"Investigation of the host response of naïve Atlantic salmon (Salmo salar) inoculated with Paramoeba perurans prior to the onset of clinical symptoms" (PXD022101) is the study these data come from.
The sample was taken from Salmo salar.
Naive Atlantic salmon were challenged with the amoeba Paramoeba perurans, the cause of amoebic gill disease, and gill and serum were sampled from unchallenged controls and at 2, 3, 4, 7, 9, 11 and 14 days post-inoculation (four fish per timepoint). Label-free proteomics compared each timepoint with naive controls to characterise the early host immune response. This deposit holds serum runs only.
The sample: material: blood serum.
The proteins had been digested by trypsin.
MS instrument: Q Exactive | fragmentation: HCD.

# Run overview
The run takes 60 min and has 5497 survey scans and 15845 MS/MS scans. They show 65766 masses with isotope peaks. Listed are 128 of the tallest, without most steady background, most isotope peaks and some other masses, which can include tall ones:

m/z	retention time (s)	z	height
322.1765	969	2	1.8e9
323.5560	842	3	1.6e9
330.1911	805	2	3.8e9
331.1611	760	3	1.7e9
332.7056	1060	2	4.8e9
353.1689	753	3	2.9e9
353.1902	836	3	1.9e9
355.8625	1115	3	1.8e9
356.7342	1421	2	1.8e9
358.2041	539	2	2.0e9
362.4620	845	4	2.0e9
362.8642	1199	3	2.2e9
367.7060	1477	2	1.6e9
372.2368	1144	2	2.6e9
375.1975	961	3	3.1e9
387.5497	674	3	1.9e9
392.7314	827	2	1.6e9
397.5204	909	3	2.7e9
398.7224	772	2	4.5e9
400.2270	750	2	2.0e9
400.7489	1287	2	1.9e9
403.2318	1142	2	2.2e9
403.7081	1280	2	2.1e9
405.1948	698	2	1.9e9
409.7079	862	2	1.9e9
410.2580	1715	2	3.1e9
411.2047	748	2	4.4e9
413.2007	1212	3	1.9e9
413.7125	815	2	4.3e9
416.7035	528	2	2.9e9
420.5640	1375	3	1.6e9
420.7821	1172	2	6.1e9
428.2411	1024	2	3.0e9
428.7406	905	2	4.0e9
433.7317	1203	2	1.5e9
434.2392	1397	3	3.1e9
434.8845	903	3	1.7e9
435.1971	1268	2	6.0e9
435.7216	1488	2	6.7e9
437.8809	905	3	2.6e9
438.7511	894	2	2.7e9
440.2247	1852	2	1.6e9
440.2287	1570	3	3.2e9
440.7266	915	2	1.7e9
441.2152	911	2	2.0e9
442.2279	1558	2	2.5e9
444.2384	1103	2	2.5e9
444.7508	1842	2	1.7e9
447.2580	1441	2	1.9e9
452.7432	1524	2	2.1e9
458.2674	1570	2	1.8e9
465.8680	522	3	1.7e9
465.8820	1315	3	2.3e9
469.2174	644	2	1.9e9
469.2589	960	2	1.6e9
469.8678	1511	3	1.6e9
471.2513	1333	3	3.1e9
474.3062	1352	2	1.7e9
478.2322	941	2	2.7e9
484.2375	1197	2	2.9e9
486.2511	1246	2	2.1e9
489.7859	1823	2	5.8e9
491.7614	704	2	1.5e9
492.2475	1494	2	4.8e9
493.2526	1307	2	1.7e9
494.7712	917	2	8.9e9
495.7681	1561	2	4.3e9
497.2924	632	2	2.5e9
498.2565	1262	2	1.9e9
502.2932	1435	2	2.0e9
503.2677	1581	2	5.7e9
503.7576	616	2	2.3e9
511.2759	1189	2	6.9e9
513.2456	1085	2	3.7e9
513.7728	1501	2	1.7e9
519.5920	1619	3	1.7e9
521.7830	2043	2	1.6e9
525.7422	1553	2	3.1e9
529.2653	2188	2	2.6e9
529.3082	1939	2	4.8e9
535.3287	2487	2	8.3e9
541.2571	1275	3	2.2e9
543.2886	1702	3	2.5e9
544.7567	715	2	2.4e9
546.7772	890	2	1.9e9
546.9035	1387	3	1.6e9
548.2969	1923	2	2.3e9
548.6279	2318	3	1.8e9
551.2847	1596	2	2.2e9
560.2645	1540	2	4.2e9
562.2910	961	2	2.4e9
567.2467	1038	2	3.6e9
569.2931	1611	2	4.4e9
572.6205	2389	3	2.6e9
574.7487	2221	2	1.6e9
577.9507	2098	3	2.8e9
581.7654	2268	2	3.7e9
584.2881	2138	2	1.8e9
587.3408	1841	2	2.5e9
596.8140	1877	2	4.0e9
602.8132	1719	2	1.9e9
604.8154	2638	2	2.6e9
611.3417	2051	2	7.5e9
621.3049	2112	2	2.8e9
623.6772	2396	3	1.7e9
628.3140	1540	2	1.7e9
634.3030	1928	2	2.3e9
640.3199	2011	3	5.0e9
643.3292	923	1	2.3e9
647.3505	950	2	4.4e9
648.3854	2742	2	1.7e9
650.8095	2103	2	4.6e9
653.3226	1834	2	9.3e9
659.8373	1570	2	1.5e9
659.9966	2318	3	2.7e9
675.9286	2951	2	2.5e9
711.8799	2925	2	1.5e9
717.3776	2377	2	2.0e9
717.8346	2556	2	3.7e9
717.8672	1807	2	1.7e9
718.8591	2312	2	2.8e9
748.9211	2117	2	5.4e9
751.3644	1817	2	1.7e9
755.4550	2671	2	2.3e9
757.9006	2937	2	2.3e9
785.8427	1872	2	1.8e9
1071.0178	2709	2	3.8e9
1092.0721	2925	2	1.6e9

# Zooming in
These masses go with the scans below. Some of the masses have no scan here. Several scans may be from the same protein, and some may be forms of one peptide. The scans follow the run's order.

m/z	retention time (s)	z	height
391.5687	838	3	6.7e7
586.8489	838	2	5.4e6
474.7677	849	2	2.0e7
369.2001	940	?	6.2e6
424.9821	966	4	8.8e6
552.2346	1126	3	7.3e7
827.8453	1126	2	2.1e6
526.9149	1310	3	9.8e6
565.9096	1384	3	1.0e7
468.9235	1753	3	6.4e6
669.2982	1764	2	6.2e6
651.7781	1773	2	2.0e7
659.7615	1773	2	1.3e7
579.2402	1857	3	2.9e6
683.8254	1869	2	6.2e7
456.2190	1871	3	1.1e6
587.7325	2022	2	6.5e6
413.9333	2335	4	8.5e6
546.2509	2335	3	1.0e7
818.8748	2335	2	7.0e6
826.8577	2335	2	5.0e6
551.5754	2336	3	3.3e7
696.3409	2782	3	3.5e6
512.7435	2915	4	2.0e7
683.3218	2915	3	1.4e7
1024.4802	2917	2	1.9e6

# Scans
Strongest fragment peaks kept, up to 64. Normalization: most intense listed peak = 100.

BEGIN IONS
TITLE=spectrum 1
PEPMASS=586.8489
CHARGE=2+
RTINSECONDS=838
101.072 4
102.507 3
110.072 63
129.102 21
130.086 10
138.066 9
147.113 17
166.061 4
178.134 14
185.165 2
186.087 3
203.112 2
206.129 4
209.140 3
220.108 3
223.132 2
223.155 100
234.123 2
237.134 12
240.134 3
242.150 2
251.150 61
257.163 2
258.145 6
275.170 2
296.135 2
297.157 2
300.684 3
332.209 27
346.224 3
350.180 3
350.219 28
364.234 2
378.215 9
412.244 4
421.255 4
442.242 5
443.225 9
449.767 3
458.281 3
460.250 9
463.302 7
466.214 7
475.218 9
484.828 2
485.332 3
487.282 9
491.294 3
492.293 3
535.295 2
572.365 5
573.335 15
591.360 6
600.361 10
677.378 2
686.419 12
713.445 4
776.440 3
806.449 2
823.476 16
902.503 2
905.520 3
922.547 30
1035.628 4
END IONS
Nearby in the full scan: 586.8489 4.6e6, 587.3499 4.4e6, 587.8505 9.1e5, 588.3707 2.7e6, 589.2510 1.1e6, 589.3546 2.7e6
Peptide: HIVHIIQGQK (99%)
Source protein: Hemopexin (hpxb, A0A1S3MVQ2)
Matched peaks: 147.113 (y1+); 275.170 (y2+); 460.250 (y4+); 573.335 (y5+); 686.419 (y6+); 823.476 (y7+); 412.244 (y7++); 922.547 (y8+); 1035.628 (y9+); 251.150 (b2+); 350.219 (b3+); 487.282 (b4+); 600.361 (b5+); 300.684 (b5++); 713.445 (b6+); 421.255 (b7++); 449.767 (b8++); 129.102 (y1-H2O+); 130.086 (y1-NH3+); 257.163 (y2-H2O+); 258.145 (y2-NH3+); 442.242 (y4-H2O+); 443.225 (y4-NH3+); 806.449 (y7-NH3+); 905.520 (y8-NH3+); 332.209 (b3-H2O+); 223.155 (a2+); 572.365 (a5+); 186.087 (internal-QG); 209.140 (internal-VH-CO); 237.134 (internal-VH); 242.150 (internal-IQ); 364.234 (internal-HII); 463.302 (internal-IVHI); 492.293 (internal-HIIQ); 101.072 (imm. Q); 110.072 (imm. H)

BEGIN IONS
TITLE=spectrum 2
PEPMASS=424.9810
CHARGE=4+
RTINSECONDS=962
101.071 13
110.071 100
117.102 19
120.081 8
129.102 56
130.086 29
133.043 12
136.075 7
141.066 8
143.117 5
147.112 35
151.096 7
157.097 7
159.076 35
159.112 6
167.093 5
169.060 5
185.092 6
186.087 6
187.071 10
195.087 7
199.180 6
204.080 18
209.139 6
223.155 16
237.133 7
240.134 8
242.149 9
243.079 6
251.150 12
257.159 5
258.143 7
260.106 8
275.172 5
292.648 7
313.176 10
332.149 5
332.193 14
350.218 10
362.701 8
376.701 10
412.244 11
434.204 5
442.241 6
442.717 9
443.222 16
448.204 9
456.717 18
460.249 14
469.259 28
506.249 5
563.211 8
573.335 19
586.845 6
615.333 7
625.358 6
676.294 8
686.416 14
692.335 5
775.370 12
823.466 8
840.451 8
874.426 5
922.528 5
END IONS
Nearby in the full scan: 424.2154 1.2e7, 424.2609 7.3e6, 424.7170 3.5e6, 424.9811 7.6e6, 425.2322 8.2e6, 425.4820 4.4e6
Against scan 1, this peptide measures about 524.21 Da heavier. The peaks in common include that scan's y1+, y2+, y4+, y5+, y6+, y7+ and y7++. Moved by the same mass: that scan's b2+ to 775.370 (b7+ here), b3+ to 874.426 (b8+ here).
Peptide: VC[Carbamidomethyl]AGHHIVHIIQGQK (99%)
Source protein: Hemopexin (hpxb, A0A1S3MVQ2)
Matched peaks: 147.112 (y1+); 275.172 (y2+); 332.193 (y3+); 460.249 (y4+); 573.335 (y5+); 686.416 (y6+); 823.466 (y7+); 412.244 (y7++); 586.845 (y10++); 260.106 (b2+); 775.370 (b7+); 874.426 (b8+); 506.249 (b9++); 129.102 (y1-H2O+); 130.086 (y1-NH3+); 257.159 (y2-H2O+); 258.143 (y2-NH3+); 442.241 (y4-H2O+); 443.222 (y4-NH3+); 350.218 (internal-HIV); 101.071 (imm. Q); 110.071 (imm. H); 133.043 (imm. C(cam))

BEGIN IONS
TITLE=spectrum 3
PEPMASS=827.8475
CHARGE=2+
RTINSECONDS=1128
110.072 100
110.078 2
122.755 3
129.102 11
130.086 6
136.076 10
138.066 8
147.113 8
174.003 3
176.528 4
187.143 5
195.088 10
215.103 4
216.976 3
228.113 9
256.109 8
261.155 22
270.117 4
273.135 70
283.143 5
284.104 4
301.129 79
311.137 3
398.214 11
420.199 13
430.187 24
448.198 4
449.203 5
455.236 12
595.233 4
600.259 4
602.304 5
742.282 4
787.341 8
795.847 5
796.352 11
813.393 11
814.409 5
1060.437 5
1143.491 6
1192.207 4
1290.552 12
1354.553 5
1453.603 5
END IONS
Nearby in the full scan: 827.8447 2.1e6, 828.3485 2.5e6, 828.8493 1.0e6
Peptide: HYFM[Oxidation]SC[Carbamidomethyl]PNFGHGGK (99%)
Source protein: Hemopexin (hpxb, A0A1S3MVQ2)
Matched peaks: 147.113 (y1+); 261.155 (y3+); 398.214 (y4+); 455.236 (y5+); 602.304 (y6+); 813.393 (y8+); 301.129 (b2+); 448.198 (b3+); 595.233 (b4+); 129.102 (y1-H2O+); 130.086 (y1-NH3+); 1143.491 (y11-CH4SO+); 430.187 (b3-H2O+); 273.135 (a2+); 420.199 (a3+); 795.847 (precursor-CH4SO++); 195.088 (internal-GH); 283.143 (internal-YF-CO); 311.137 (internal-YF); 110.072 (imm. H); 136.076 (imm. Y)

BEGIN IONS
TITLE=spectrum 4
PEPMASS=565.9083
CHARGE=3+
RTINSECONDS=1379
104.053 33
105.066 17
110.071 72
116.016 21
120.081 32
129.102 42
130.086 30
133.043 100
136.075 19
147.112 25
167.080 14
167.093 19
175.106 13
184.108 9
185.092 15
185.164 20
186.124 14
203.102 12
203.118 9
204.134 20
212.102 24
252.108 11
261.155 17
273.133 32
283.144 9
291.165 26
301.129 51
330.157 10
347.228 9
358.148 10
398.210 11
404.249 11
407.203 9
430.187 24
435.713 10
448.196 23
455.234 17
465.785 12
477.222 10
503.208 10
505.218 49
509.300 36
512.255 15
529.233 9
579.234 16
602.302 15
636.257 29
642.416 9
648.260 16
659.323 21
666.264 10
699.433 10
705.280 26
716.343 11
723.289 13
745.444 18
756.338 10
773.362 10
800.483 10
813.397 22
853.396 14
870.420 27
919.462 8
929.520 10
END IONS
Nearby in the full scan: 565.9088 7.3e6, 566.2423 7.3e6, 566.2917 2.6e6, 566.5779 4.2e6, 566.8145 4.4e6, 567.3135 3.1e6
Against scan 3, this peptide measures about 41.02 Da heavier. Shared peaks include that scan's b2+, b3+, y1+ and y3+.
Peptide: HYFMSC[Carbamidomethyl]PNFGH[Carbamidomethyl]GGK (70%) or something unlisted (30%)
Source protein: Hemopexin (hpxb, A0A1S3MVQ2), if the peptide is right
Matched peaks: 147.112 (y1+); 204.134 (y2+); 261.155 (y3+); 455.234 (y4+); 512.255 (y5+); 659.323 (y6+); 773.362 (y7+); 870.420 (y8+); 435.713 (y8++); 301.129 (b2+); 448.196 (b3+); 579.234 (b4+); 666.264 (b5+); 129.102 (y1-H2O+); 130.086 (y1-NH3+); 186.124 (y2-H2O+); 756.338 (y7-NH3+); 853.396 (y8-NH3+); 430.187 (b3-H2O+); 648.260 (b5-H2O+); 273.133 (a2+); 184.108 (internal-PN-CO); 212.102 (internal-PN); 252.108 (internal-GH[Carbamidomethyl]); 104.053 (imm. M); 110.071 (imm. H); 120.081 (imm. F); 133.043 (imm. C(cam)); 136.075 (imm. Y)

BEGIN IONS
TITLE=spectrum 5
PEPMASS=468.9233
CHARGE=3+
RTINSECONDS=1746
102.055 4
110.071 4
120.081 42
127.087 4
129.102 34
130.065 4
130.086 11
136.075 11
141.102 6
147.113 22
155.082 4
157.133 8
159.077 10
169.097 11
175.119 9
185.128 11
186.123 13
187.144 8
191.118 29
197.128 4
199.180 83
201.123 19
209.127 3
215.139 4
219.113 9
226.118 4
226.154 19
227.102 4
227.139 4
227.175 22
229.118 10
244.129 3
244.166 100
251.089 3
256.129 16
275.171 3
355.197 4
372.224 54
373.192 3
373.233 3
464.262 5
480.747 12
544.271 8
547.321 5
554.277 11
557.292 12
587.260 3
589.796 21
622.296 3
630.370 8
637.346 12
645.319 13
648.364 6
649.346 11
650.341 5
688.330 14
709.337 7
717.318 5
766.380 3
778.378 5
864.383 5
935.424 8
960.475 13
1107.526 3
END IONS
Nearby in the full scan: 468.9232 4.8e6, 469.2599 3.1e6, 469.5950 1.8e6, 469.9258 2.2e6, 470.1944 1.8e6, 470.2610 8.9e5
Peptide: LLAFSK[Carbamidomethyl]MSPEPK (75%) or something unlisted (25%)
Source protein: Hemopexin (hpxb, A0A1S3MVQ2), if the peptide is right
Matched peaks: 147.113 (y1+); 244.166 (y2+); 557.292 (y5+); 688.330 (y6+); 960.475 (y8+); 480.747 (y8++); 554.277 (y9++); 589.796 (y10++); 227.175 (b2+); 129.102 (y1-H2O+); 130.086 (y1-NH3+); 226.154 (y2-H2O+); 227.139 (y2-NH3+); 355.197 (y3-H2O+); 199.180 (a2+); 157.133 (internal-LA-CO); 185.128 (internal-LA); 191.118 (internal-AF-CO); 219.113 (internal-AF); 227.102 (internal-PE); 102.055 (imm. E); 120.081 (imm. F)

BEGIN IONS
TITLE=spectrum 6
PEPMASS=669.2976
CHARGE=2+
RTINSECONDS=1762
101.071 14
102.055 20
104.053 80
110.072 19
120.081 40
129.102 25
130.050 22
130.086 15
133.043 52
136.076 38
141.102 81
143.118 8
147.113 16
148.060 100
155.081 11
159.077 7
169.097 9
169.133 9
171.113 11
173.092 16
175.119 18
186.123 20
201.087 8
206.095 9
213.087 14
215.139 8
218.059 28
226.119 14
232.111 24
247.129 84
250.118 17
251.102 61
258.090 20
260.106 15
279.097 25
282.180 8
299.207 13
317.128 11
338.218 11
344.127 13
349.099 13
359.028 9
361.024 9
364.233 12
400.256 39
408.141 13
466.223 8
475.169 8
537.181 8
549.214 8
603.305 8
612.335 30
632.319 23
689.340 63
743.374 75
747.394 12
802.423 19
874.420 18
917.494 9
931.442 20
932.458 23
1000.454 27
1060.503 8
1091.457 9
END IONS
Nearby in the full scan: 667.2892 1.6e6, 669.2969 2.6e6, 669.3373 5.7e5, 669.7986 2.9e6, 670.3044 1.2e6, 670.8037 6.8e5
Peptide: K[Carbamidomethyl]ITPDMMGC[Carbamidomethyl]VE (70%) or [Carbamidomethyl]-KITPDMMGC[Carbamidomethyl]VE (15%)
Source protein: Hemopexin (hpxb, A0A1S3MVQ2)
Matched peaks under the best match: 148.060 (y1+); 247.129 (y2+); 299.207 (b2+); 400.256 (b3+); 612.335 (b5+); 743.374 (b6+); 874.420 (b7+); 931.442 (b8+); 466.223 (b8++); 1091.457 (b9+); 130.050 (y1-H2O+); 282.180 (b2-NH3+); 317.128 (internal-GC[Carbamidomethyl]V); 344.127 (internal-PDM); 349.099 (internal-MGC[Carbamidomethyl]); 475.169 (internal-PDMM); 102.055 (imm. E); 104.053 (imm. M); 133.043 (imm. C(cam))

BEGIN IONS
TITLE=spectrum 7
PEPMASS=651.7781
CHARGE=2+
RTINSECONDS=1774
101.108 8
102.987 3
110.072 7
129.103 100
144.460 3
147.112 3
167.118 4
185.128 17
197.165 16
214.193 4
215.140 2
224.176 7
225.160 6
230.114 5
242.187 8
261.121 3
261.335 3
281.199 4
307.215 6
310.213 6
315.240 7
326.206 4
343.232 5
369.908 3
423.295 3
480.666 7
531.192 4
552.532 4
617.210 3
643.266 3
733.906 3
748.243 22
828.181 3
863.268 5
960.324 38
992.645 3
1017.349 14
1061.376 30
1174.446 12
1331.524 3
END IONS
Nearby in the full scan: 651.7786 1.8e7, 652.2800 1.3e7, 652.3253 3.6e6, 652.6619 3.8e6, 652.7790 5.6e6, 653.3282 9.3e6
Peptide: KITPDMMGC[Carbamidomethyl]VE plus a sodium ion in place of a proton (+21.982 Da), site not determined (90%)
Source protein: Hemopexin (hpxb, A0A1S3MVQ2)
Matched peaks: 617.210 (y5+); 748.243 (y6+); 863.268 (y7+); 960.324 (y8+); 1061.376 (y9+); 1174.446 (y10+); 242.187 (b2+); 343.232 (b3+); 224.176 (b2-H2O+); 225.160 (b2-NH3+); 326.206 (b3-NH3+); 101.108 (a1+); 214.193 (a2+); 315.240 (a3+); 643.266 (precursor-NH3++); 215.140 (internal-IT)

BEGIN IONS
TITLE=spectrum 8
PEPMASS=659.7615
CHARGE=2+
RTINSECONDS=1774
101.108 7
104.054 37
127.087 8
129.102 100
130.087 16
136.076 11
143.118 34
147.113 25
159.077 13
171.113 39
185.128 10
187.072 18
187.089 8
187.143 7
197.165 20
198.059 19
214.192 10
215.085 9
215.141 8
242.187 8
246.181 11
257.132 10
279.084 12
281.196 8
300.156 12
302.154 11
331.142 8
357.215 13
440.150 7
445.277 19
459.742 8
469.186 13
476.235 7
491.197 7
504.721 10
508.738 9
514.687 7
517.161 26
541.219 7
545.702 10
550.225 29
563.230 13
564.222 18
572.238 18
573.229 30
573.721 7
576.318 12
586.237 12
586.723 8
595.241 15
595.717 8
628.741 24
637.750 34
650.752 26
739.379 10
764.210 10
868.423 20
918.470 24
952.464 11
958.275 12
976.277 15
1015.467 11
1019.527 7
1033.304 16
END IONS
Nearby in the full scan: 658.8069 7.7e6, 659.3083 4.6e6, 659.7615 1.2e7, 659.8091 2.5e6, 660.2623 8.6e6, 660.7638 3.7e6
Peptide: KITPDMMGC[Carbamidomethyl]VE plus a calcium ion in place of two protons (+37.947 Da), site not determined (40%) or something unlisted (60%)
Source protein: Hemopexin (hpxb, A0A1S3MVQ2), if the peptide is right
Matched peaks: 764.210 (y6+); 976.277 (y8+); 242.187 (b2+); 958.275 (y8-H2O+); 101.108 (a1+); 214.192 (a2+); 650.752 (precursor-H2O++); 104.054 (imm. M)

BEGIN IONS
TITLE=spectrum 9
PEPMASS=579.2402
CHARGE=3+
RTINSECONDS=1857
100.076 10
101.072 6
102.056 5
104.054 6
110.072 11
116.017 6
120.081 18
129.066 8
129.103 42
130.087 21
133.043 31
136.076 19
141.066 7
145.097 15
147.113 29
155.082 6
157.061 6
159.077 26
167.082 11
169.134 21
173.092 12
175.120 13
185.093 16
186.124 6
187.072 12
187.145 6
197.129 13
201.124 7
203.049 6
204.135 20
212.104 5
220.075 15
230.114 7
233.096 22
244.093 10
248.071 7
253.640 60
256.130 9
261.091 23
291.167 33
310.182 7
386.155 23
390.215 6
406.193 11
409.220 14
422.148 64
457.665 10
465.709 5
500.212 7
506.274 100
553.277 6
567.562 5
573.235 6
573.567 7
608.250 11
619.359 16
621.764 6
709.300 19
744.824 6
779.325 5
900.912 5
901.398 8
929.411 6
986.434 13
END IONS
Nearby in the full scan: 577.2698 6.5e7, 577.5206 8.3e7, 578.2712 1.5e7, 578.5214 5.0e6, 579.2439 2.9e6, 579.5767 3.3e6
Peptide: C[Carbamidomethyl]SEVTLDAITSDDSGK plus a potassium ion in place of a proton (+37.956 Da), site not determined (40%) or something unlisted (60%)
Source protein: Hemopexin (hpxb, A0A1S3MVQ2), if the peptide is right
Matched peaks: 147.113 (y1+); 204.135 (y2+); 291.167 (y3+); 406.193 (y4+); 608.250 (y6+); 709.300 (y7+); 744.824 (y14++); 248.071 (b2+); 129.103 (y1-H2O+); 130.087 (y1-NH3+); 186.124 (y2-H2O+); 621.764 (y12-H2O++); 133.043 (a1+); 220.075 (a2+); 573.235 (precursor-H2O+++); 573.567 (precursor-NH3+++); 102.056 (imm. E)

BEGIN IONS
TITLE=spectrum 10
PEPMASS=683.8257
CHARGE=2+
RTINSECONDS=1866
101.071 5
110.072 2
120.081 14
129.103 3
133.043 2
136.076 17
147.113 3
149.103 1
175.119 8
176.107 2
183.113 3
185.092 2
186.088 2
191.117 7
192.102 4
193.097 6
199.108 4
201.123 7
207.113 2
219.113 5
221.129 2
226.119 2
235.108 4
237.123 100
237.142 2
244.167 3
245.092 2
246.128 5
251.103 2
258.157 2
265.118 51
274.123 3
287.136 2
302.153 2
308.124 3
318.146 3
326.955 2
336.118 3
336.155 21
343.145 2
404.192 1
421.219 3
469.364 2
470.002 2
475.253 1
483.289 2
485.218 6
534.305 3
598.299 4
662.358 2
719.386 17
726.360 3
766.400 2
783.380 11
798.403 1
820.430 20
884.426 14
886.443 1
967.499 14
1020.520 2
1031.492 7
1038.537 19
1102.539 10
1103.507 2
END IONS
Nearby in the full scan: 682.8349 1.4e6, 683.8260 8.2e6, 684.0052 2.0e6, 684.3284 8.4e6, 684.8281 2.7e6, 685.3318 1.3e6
Peptide: TYAFTGQIYM[Oxidation]R (99%)
Source protein: Hemopexin (hpxb, A0A1S3MVQ2)
Matched peaks: 175.119 (y1+); 485.218 (y3+); 598.299 (y4+); 726.360 (y5+); 783.380 (y6+); 884.426 (y7+); 1031.492 (y8+); 1102.539 (y9+); 265.118 (b2+); 336.155 (b3+); 258.157 (y2-CH4SO+); 421.219 (y3-CH4SO+); 534.305 (y4-CH4SO+); 662.358 (y5-CH4SO+); 719.386 (y6-CH4SO+); 820.430 (y7-CH4SO+); 967.499 (y8-CH4SO+); 1038.537 (y9-CH4SO+); 318.146 (b3-H2O+); 237.123 (a2+); 186.088 (internal-GQ); 191.117 (internal-AF-CO); 207.113 (internal-YA-CO); 219.113 (internal-AF); 235.108 (internal-YA); 287.136 (internal-TGQ); 101.071 (imm. Q); 120.081 (imm. F); 136.076 (imm. Y)

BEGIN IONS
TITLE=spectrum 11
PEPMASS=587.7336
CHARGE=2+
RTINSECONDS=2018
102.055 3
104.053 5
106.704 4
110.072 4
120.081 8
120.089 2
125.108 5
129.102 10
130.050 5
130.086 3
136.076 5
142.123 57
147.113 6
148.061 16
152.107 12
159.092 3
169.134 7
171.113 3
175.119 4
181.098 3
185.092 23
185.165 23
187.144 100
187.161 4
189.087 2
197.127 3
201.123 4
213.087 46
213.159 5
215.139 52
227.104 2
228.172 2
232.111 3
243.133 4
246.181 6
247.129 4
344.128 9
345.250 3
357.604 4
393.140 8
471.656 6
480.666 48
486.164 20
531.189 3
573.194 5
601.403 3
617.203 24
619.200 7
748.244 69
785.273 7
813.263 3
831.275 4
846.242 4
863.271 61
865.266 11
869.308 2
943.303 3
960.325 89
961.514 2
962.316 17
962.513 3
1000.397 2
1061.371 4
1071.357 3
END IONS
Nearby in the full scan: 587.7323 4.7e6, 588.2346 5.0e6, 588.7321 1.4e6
Peptide: unidentified

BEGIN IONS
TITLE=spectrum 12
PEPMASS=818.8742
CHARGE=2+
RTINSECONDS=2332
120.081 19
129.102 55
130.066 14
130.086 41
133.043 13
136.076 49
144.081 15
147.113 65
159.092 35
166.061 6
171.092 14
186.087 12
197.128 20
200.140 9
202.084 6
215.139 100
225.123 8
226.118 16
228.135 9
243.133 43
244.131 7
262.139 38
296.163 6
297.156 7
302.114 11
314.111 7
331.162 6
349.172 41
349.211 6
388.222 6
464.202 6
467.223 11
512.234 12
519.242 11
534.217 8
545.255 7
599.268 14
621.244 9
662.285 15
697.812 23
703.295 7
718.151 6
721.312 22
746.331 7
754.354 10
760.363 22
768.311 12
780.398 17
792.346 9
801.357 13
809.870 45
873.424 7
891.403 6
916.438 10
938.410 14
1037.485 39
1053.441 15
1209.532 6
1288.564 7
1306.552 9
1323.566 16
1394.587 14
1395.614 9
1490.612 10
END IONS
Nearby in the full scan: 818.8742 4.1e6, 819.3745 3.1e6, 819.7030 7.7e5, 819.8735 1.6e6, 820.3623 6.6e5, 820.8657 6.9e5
Peptide: ELANGVDAVFSYSDK with a sodium ion in place of a proton (+21.982 Da) (unlocalised) (90%)
Source protein: Hemopexin (hpxb, A0A1S3MVQ2)
Matched peaks: 147.113 (y1+); 262.139 (y2+); 349.172 (y3+); 512.234 (y4+); 599.268 (y5+); 746.331 (y6+); 916.438 (y8+); 1053.441 (y9+); 1209.532 (y11+); 1323.566 (y12+); 662.285 (y12++); 697.812 (y13++); 754.354 (y14++); 243.133 (b2+); 721.312 (b7+); 792.346 (b8+); 891.403 (b9+); 1288.564 (b12+); 1490.612 (b14+); 129.102 (y1-H2O+); 130.086 (y1-NH3+); 244.131 (y2-H2O+); 331.162 (y3-H2O+); 1306.552 (y12-NH3+); 225.123 (b2-H2O+); 296.163 (b3-H2O+); 467.223 (b5-H2O+); 703.295 (b7-H2O+); 215.139 (a2+); 809.870 (precursor-H2O++); 186.087 (internal-AN); 120.081 (imm. F); 136.076 (imm. Y)

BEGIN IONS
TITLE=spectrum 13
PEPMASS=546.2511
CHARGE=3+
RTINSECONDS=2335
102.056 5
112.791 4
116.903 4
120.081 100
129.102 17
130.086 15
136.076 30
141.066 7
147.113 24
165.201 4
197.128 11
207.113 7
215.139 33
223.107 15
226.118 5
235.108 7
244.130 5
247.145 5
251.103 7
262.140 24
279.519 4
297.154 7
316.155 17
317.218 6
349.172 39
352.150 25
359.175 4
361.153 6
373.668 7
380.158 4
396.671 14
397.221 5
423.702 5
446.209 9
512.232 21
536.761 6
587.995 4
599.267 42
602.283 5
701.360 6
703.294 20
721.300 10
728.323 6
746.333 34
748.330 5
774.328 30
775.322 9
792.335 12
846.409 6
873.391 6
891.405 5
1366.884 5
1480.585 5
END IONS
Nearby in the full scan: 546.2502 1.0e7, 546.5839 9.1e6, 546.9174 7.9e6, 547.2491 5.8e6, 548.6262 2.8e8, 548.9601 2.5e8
The same neutral mass as scan 12, at another charge and at about the same time. A modification may sit on another residue here, which would move the fragments between the two sites. The peaks in common include that scan's b8+, b9+, y1+, y2+, y3+, y4+, y5+ and y6+.
Peptide: ELANGVDAVFSYSDK plus a sodium ion in place of a proton (+21.982 Da), site not determined (90%)
Source protein: Hemopexin (hpxb, A0A1S3MVQ2)
Matched peaks: 147.113 (y1+); 262.140 (y2+); 349.172 (y3+); 512.232 (y4+); 599.267 (y5+); 746.333 (y6+); 373.668 (y6++); 721.300 (b7+); 792.335 (b8+); 891.405 (b9+); 129.102 (y1-H2O+); 130.086 (y1-NH3+); 244.130 (y2-H2O+); 728.323 (y6-H2O+); 703.294 (b7-H2O+); 774.328 (b8-H2O+); 775.322 (b8-NH3+); 873.391 (b9-H2O+); 207.113 (internal-FS-CO); 223.107 (internal-SY-CO); 235.108 (internal-FS); 247.145 (internal-VF); 251.103 (internal-SY); 120.081 (imm. F); 136.076 (imm. Y)

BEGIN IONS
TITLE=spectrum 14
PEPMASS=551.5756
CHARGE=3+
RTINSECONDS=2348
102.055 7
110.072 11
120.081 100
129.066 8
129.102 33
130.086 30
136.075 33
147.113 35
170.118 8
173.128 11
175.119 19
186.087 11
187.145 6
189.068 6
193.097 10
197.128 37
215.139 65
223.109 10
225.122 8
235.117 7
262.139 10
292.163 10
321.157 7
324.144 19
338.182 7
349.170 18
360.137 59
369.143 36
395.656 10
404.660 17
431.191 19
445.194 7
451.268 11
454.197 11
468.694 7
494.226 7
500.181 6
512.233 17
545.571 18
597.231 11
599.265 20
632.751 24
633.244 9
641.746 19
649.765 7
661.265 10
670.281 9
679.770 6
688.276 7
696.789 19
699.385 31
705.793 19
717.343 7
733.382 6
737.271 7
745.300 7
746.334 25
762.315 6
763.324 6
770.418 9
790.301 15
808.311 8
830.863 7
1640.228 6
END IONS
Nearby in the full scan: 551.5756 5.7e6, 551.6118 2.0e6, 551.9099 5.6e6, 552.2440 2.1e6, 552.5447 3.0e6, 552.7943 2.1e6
Against scan 12, the neutral mass is about 15.97 Da heavier. Shared peaks include that scan's y1+, y2+, y3+, y4+, y5+ and y6+. Shifted by that mass, divided by the ion's charge: that scan's b7+ to 737.271, b8+ to 808.311, y12++ to 670.281, y13++ to 705.793.
Peptide: ELANGVDAVFSYSDK and a calcium ion in place of two protons (+37.947 Da), position not fixed by the fragments (90%)
Source protein: Hemopexin (hpxb, A0A1S3MVQ2)
Matched peaks: 147.113 (y1+); 262.139 (y2+); 349.170 (y3+); 512.233 (y4+); 599.265 (y5+); 746.334 (y6+); 670.281 (y12++); 705.793 (y13++); 737.271 (b7+); 808.311 (b8+); 129.102 (y1-H2O+); 130.086 (y1-NH3+); 494.226 (y4-H2O+); 661.265 (y12-H2O++); 696.789 (y13-H2O++); 225.122 (b2-H2O+); 790.301 (b8-H2O+); 102.055 (a1+); 215.139 (a2+); 545.571 (precursor-H2O+++); 186.087 (internal-AN); 120.081 (imm. F); 136.075 (imm. Y)

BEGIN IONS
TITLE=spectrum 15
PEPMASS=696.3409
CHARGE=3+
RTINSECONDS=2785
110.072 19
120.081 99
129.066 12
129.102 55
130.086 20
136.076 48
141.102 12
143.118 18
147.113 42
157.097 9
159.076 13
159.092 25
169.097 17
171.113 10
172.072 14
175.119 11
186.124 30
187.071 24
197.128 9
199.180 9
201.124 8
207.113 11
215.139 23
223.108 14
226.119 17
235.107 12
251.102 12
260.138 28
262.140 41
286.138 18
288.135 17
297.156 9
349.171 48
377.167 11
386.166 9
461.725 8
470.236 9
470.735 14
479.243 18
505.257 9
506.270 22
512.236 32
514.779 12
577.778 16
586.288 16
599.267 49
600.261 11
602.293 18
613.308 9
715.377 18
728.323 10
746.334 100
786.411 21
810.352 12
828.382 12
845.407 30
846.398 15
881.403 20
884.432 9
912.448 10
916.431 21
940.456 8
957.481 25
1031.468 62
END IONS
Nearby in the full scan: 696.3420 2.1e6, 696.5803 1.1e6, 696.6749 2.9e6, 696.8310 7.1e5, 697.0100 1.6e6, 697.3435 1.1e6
Against scan 14, the neutral mass is about 434.30 Da heavier. Recurring here: that scan's y1+, y2+, y3+, y4+, y5+ and y6+.
Peptide: TWK[Carbamidomethyl]ELANGVDAVFSYSDK (65%) or [Carbamidomethyl]-TWKELANGVDAVFSYSDK (5%) or something unlisted (30%)
Source protein: Hemopexin (hpxb, A0A1S3MVQ2), if the peptide is right
Matched peaks under the best match: 147.113 (y1+); 262.140 (y2+); 349.171 (y3+); 512.236 (y4+); 599.267 (y5+); 746.334 (y6+); 845.407 (y7+); 1031.468 (y9+); 288.135 (b2+); 602.293 (b4+); 715.377 (b5+); 786.411 (b6+); 957.481 (b8+); 479.243 (b8++); 586.288 (b10++); 129.102 (y1-H2O+); 130.086 (y1-NH3+); 728.323 (y6-H2O+); 828.382 (y7-NH3+); 940.456 (b8-NH3+); 470.236 (b8-H2O++); 470.735 (b8-NH3++); 577.778 (b10-NH3++); 260.138 (a2+); 143.118 (internal-AV-CO); 157.097 (internal-GV); 159.076 (internal-DA-CO); 171.113 (internal-AV); 172.072 (internal-NG); 187.071 (internal-DA); 207.113 (internal-FS-CO); 223.108 (internal-SY-CO); 235.107 (internal-FS); 251.102 (internal-SY); 286.138 (internal-VDA); 386.166 (internal-NGVD); 120.081 (imm. F); 136.076 (imm. Y); 159.092 (imm. W)

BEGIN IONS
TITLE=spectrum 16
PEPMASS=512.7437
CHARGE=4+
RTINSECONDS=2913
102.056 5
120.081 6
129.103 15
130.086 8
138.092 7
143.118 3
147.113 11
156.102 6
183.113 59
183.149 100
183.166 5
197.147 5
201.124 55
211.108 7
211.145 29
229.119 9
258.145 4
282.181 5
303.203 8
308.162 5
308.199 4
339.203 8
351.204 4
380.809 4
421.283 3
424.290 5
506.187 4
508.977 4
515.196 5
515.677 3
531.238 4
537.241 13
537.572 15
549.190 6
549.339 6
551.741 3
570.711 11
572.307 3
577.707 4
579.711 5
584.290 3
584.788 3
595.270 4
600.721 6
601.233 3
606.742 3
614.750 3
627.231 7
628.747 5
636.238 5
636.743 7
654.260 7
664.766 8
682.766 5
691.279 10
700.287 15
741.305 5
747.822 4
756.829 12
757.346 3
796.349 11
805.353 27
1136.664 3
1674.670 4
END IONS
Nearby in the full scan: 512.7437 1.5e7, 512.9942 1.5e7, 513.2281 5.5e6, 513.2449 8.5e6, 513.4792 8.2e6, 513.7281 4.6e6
Peptide: EVPLPIAGIEAGMC[Carbamidomethyl]GPDGVK + a calcium ion in place of two protons (+37.947 Da) (site open) (90%)
Source protein: Hemopexin (hpxb, A0A1S3MVQ2)
Matched peaks: 147.113 (y1+); 303.203 (y3+); 258.145 (y5++); 572.307 (y6+); 579.711 (y11++); 664.766 (y13++); 700.287 (y14++); 756.829 (y15++); 805.353 (y16++); 229.119 (b2+); 129.103 (y1-H2O+); 130.086 (y1-NH3+); 570.711 (y11-H2O++); 691.279 (y14-H2O++); 747.822 (y15-H2O++); 796.349 (y16-H2O++); 211.108 (b2-H2O+); 308.162 (b3-H2O+); 102.056 (a1+); 201.124 (a2+); 282.181 (internal-PIA); 308.199 (internal-PLP); 339.203 (internal-PIAG); 421.283 (internal-PLPI); 549.339 (internal-PLPIAG)

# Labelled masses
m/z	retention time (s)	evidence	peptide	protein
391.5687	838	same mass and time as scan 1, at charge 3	HIVHIIQGQK	hpxb
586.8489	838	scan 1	HIVHIIQGQK	hpxb
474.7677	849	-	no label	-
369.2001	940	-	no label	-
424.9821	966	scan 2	VC[Carbamidomethyl]AGHHIVHIIQGQK	hpxb
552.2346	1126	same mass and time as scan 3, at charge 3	HYFM[Oxidation]SC[Carbamidomethyl]PNFGHGGK	hpxb
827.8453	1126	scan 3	HYFM[Oxidation]SC[Carbamidomethyl]PNFGHGGK	hpxb
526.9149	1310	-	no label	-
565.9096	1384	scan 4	HYFMSC[Carbamidomethyl]PNFGH[Carbamidomethyl]GGK (uncertain)	hpxb, if the peptide is right
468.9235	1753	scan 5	LLAFSK[Carbamidomethyl]MSPEPK (uncertain)	hpxb, if the peptide is right
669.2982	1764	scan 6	K[Carbamidomethyl]ITPDMMGC[Carbamidomethyl]VE (site uncertain)	hpxb
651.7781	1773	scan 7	KITPDMMGC[Carbamidomethyl]VE with a sodium ion in place of a proton (+21.982 Da) (unlocalised)	hpxb
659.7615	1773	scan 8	KITPDMMGC[Carbamidomethyl]VE with a calcium ion in place of two protons (+37.947 Da) (unlocalised) (only a guess)	hpxb, if the peptide is right
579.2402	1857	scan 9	C[Carbamidomethyl]SEVTLDAITSDDSGK and a potassium ion in place of a proton (+37.956 Da), position not fixed by the fragments (only a guess)	hpxb, if the peptide is right
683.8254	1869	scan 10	TYAFTGQIYM[Oxidation]R	hpxb
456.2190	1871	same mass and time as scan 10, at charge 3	TYAFTGQIYM[Oxidation]R	hpxb
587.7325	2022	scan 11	no label	-
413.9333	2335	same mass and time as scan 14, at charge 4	ELANGVDAVFSYSDK, carrying a calcium ion in place of two protons (+37.947 Da) at an undetermined site	hpxb
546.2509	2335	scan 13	ELANGVDAVFSYSDK with a sodium ion in place of a proton (+21.982 Da); the site is not settled	hpxb
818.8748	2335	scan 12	ELANGVDAVFSYSDK with a sodium ion in place of a proton (+21.982 Da); the site is not settled	hpxb
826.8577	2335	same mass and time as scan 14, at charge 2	ELANGVDAVFSYSDK + a calcium ion in place of two protons (+37.947 Da) (site open)	hpxb
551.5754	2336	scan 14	ELANGVDAVFSYSDK + a calcium ion in place of two protons (+37.947 Da) (site open)	hpxb
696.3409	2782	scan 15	TWK[Carbamidomethyl]ELANGVDAVFSYSDK (uncertain)	hpxb, if the peptide is right
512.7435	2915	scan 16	EVPLPIAGIEAGMC[Carbamidomethyl]GPDGVK with a calcium ion in place of two protons (+37.947 Da); the site is not settled	hpxb
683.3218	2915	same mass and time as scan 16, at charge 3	EVPLPIAGIEAGMC[Carbamidomethyl]GPDGVK + a calcium ion in place of two protons (+37.947 Da) (site open)	hpxb
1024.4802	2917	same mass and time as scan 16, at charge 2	EVPLPIAGIEAGMC[Carbamidomethyl]GPDGVK plus a calcium ion in place of two protons (+37.947 Da), site not determined	hpxb

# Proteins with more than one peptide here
- Scans 1, 2, 3, 6, 7, 10, 12, 13, 14 and 16: 7 peptides of Hemopexin (hpxb, A0A1S3MVQ2). These scans cover residues 235-248, 268-278, 297-311, 354-368, 384-403 and 430-440 of its 440 residues. Scans 4, 5, 8, 9 and 15 may belong here too.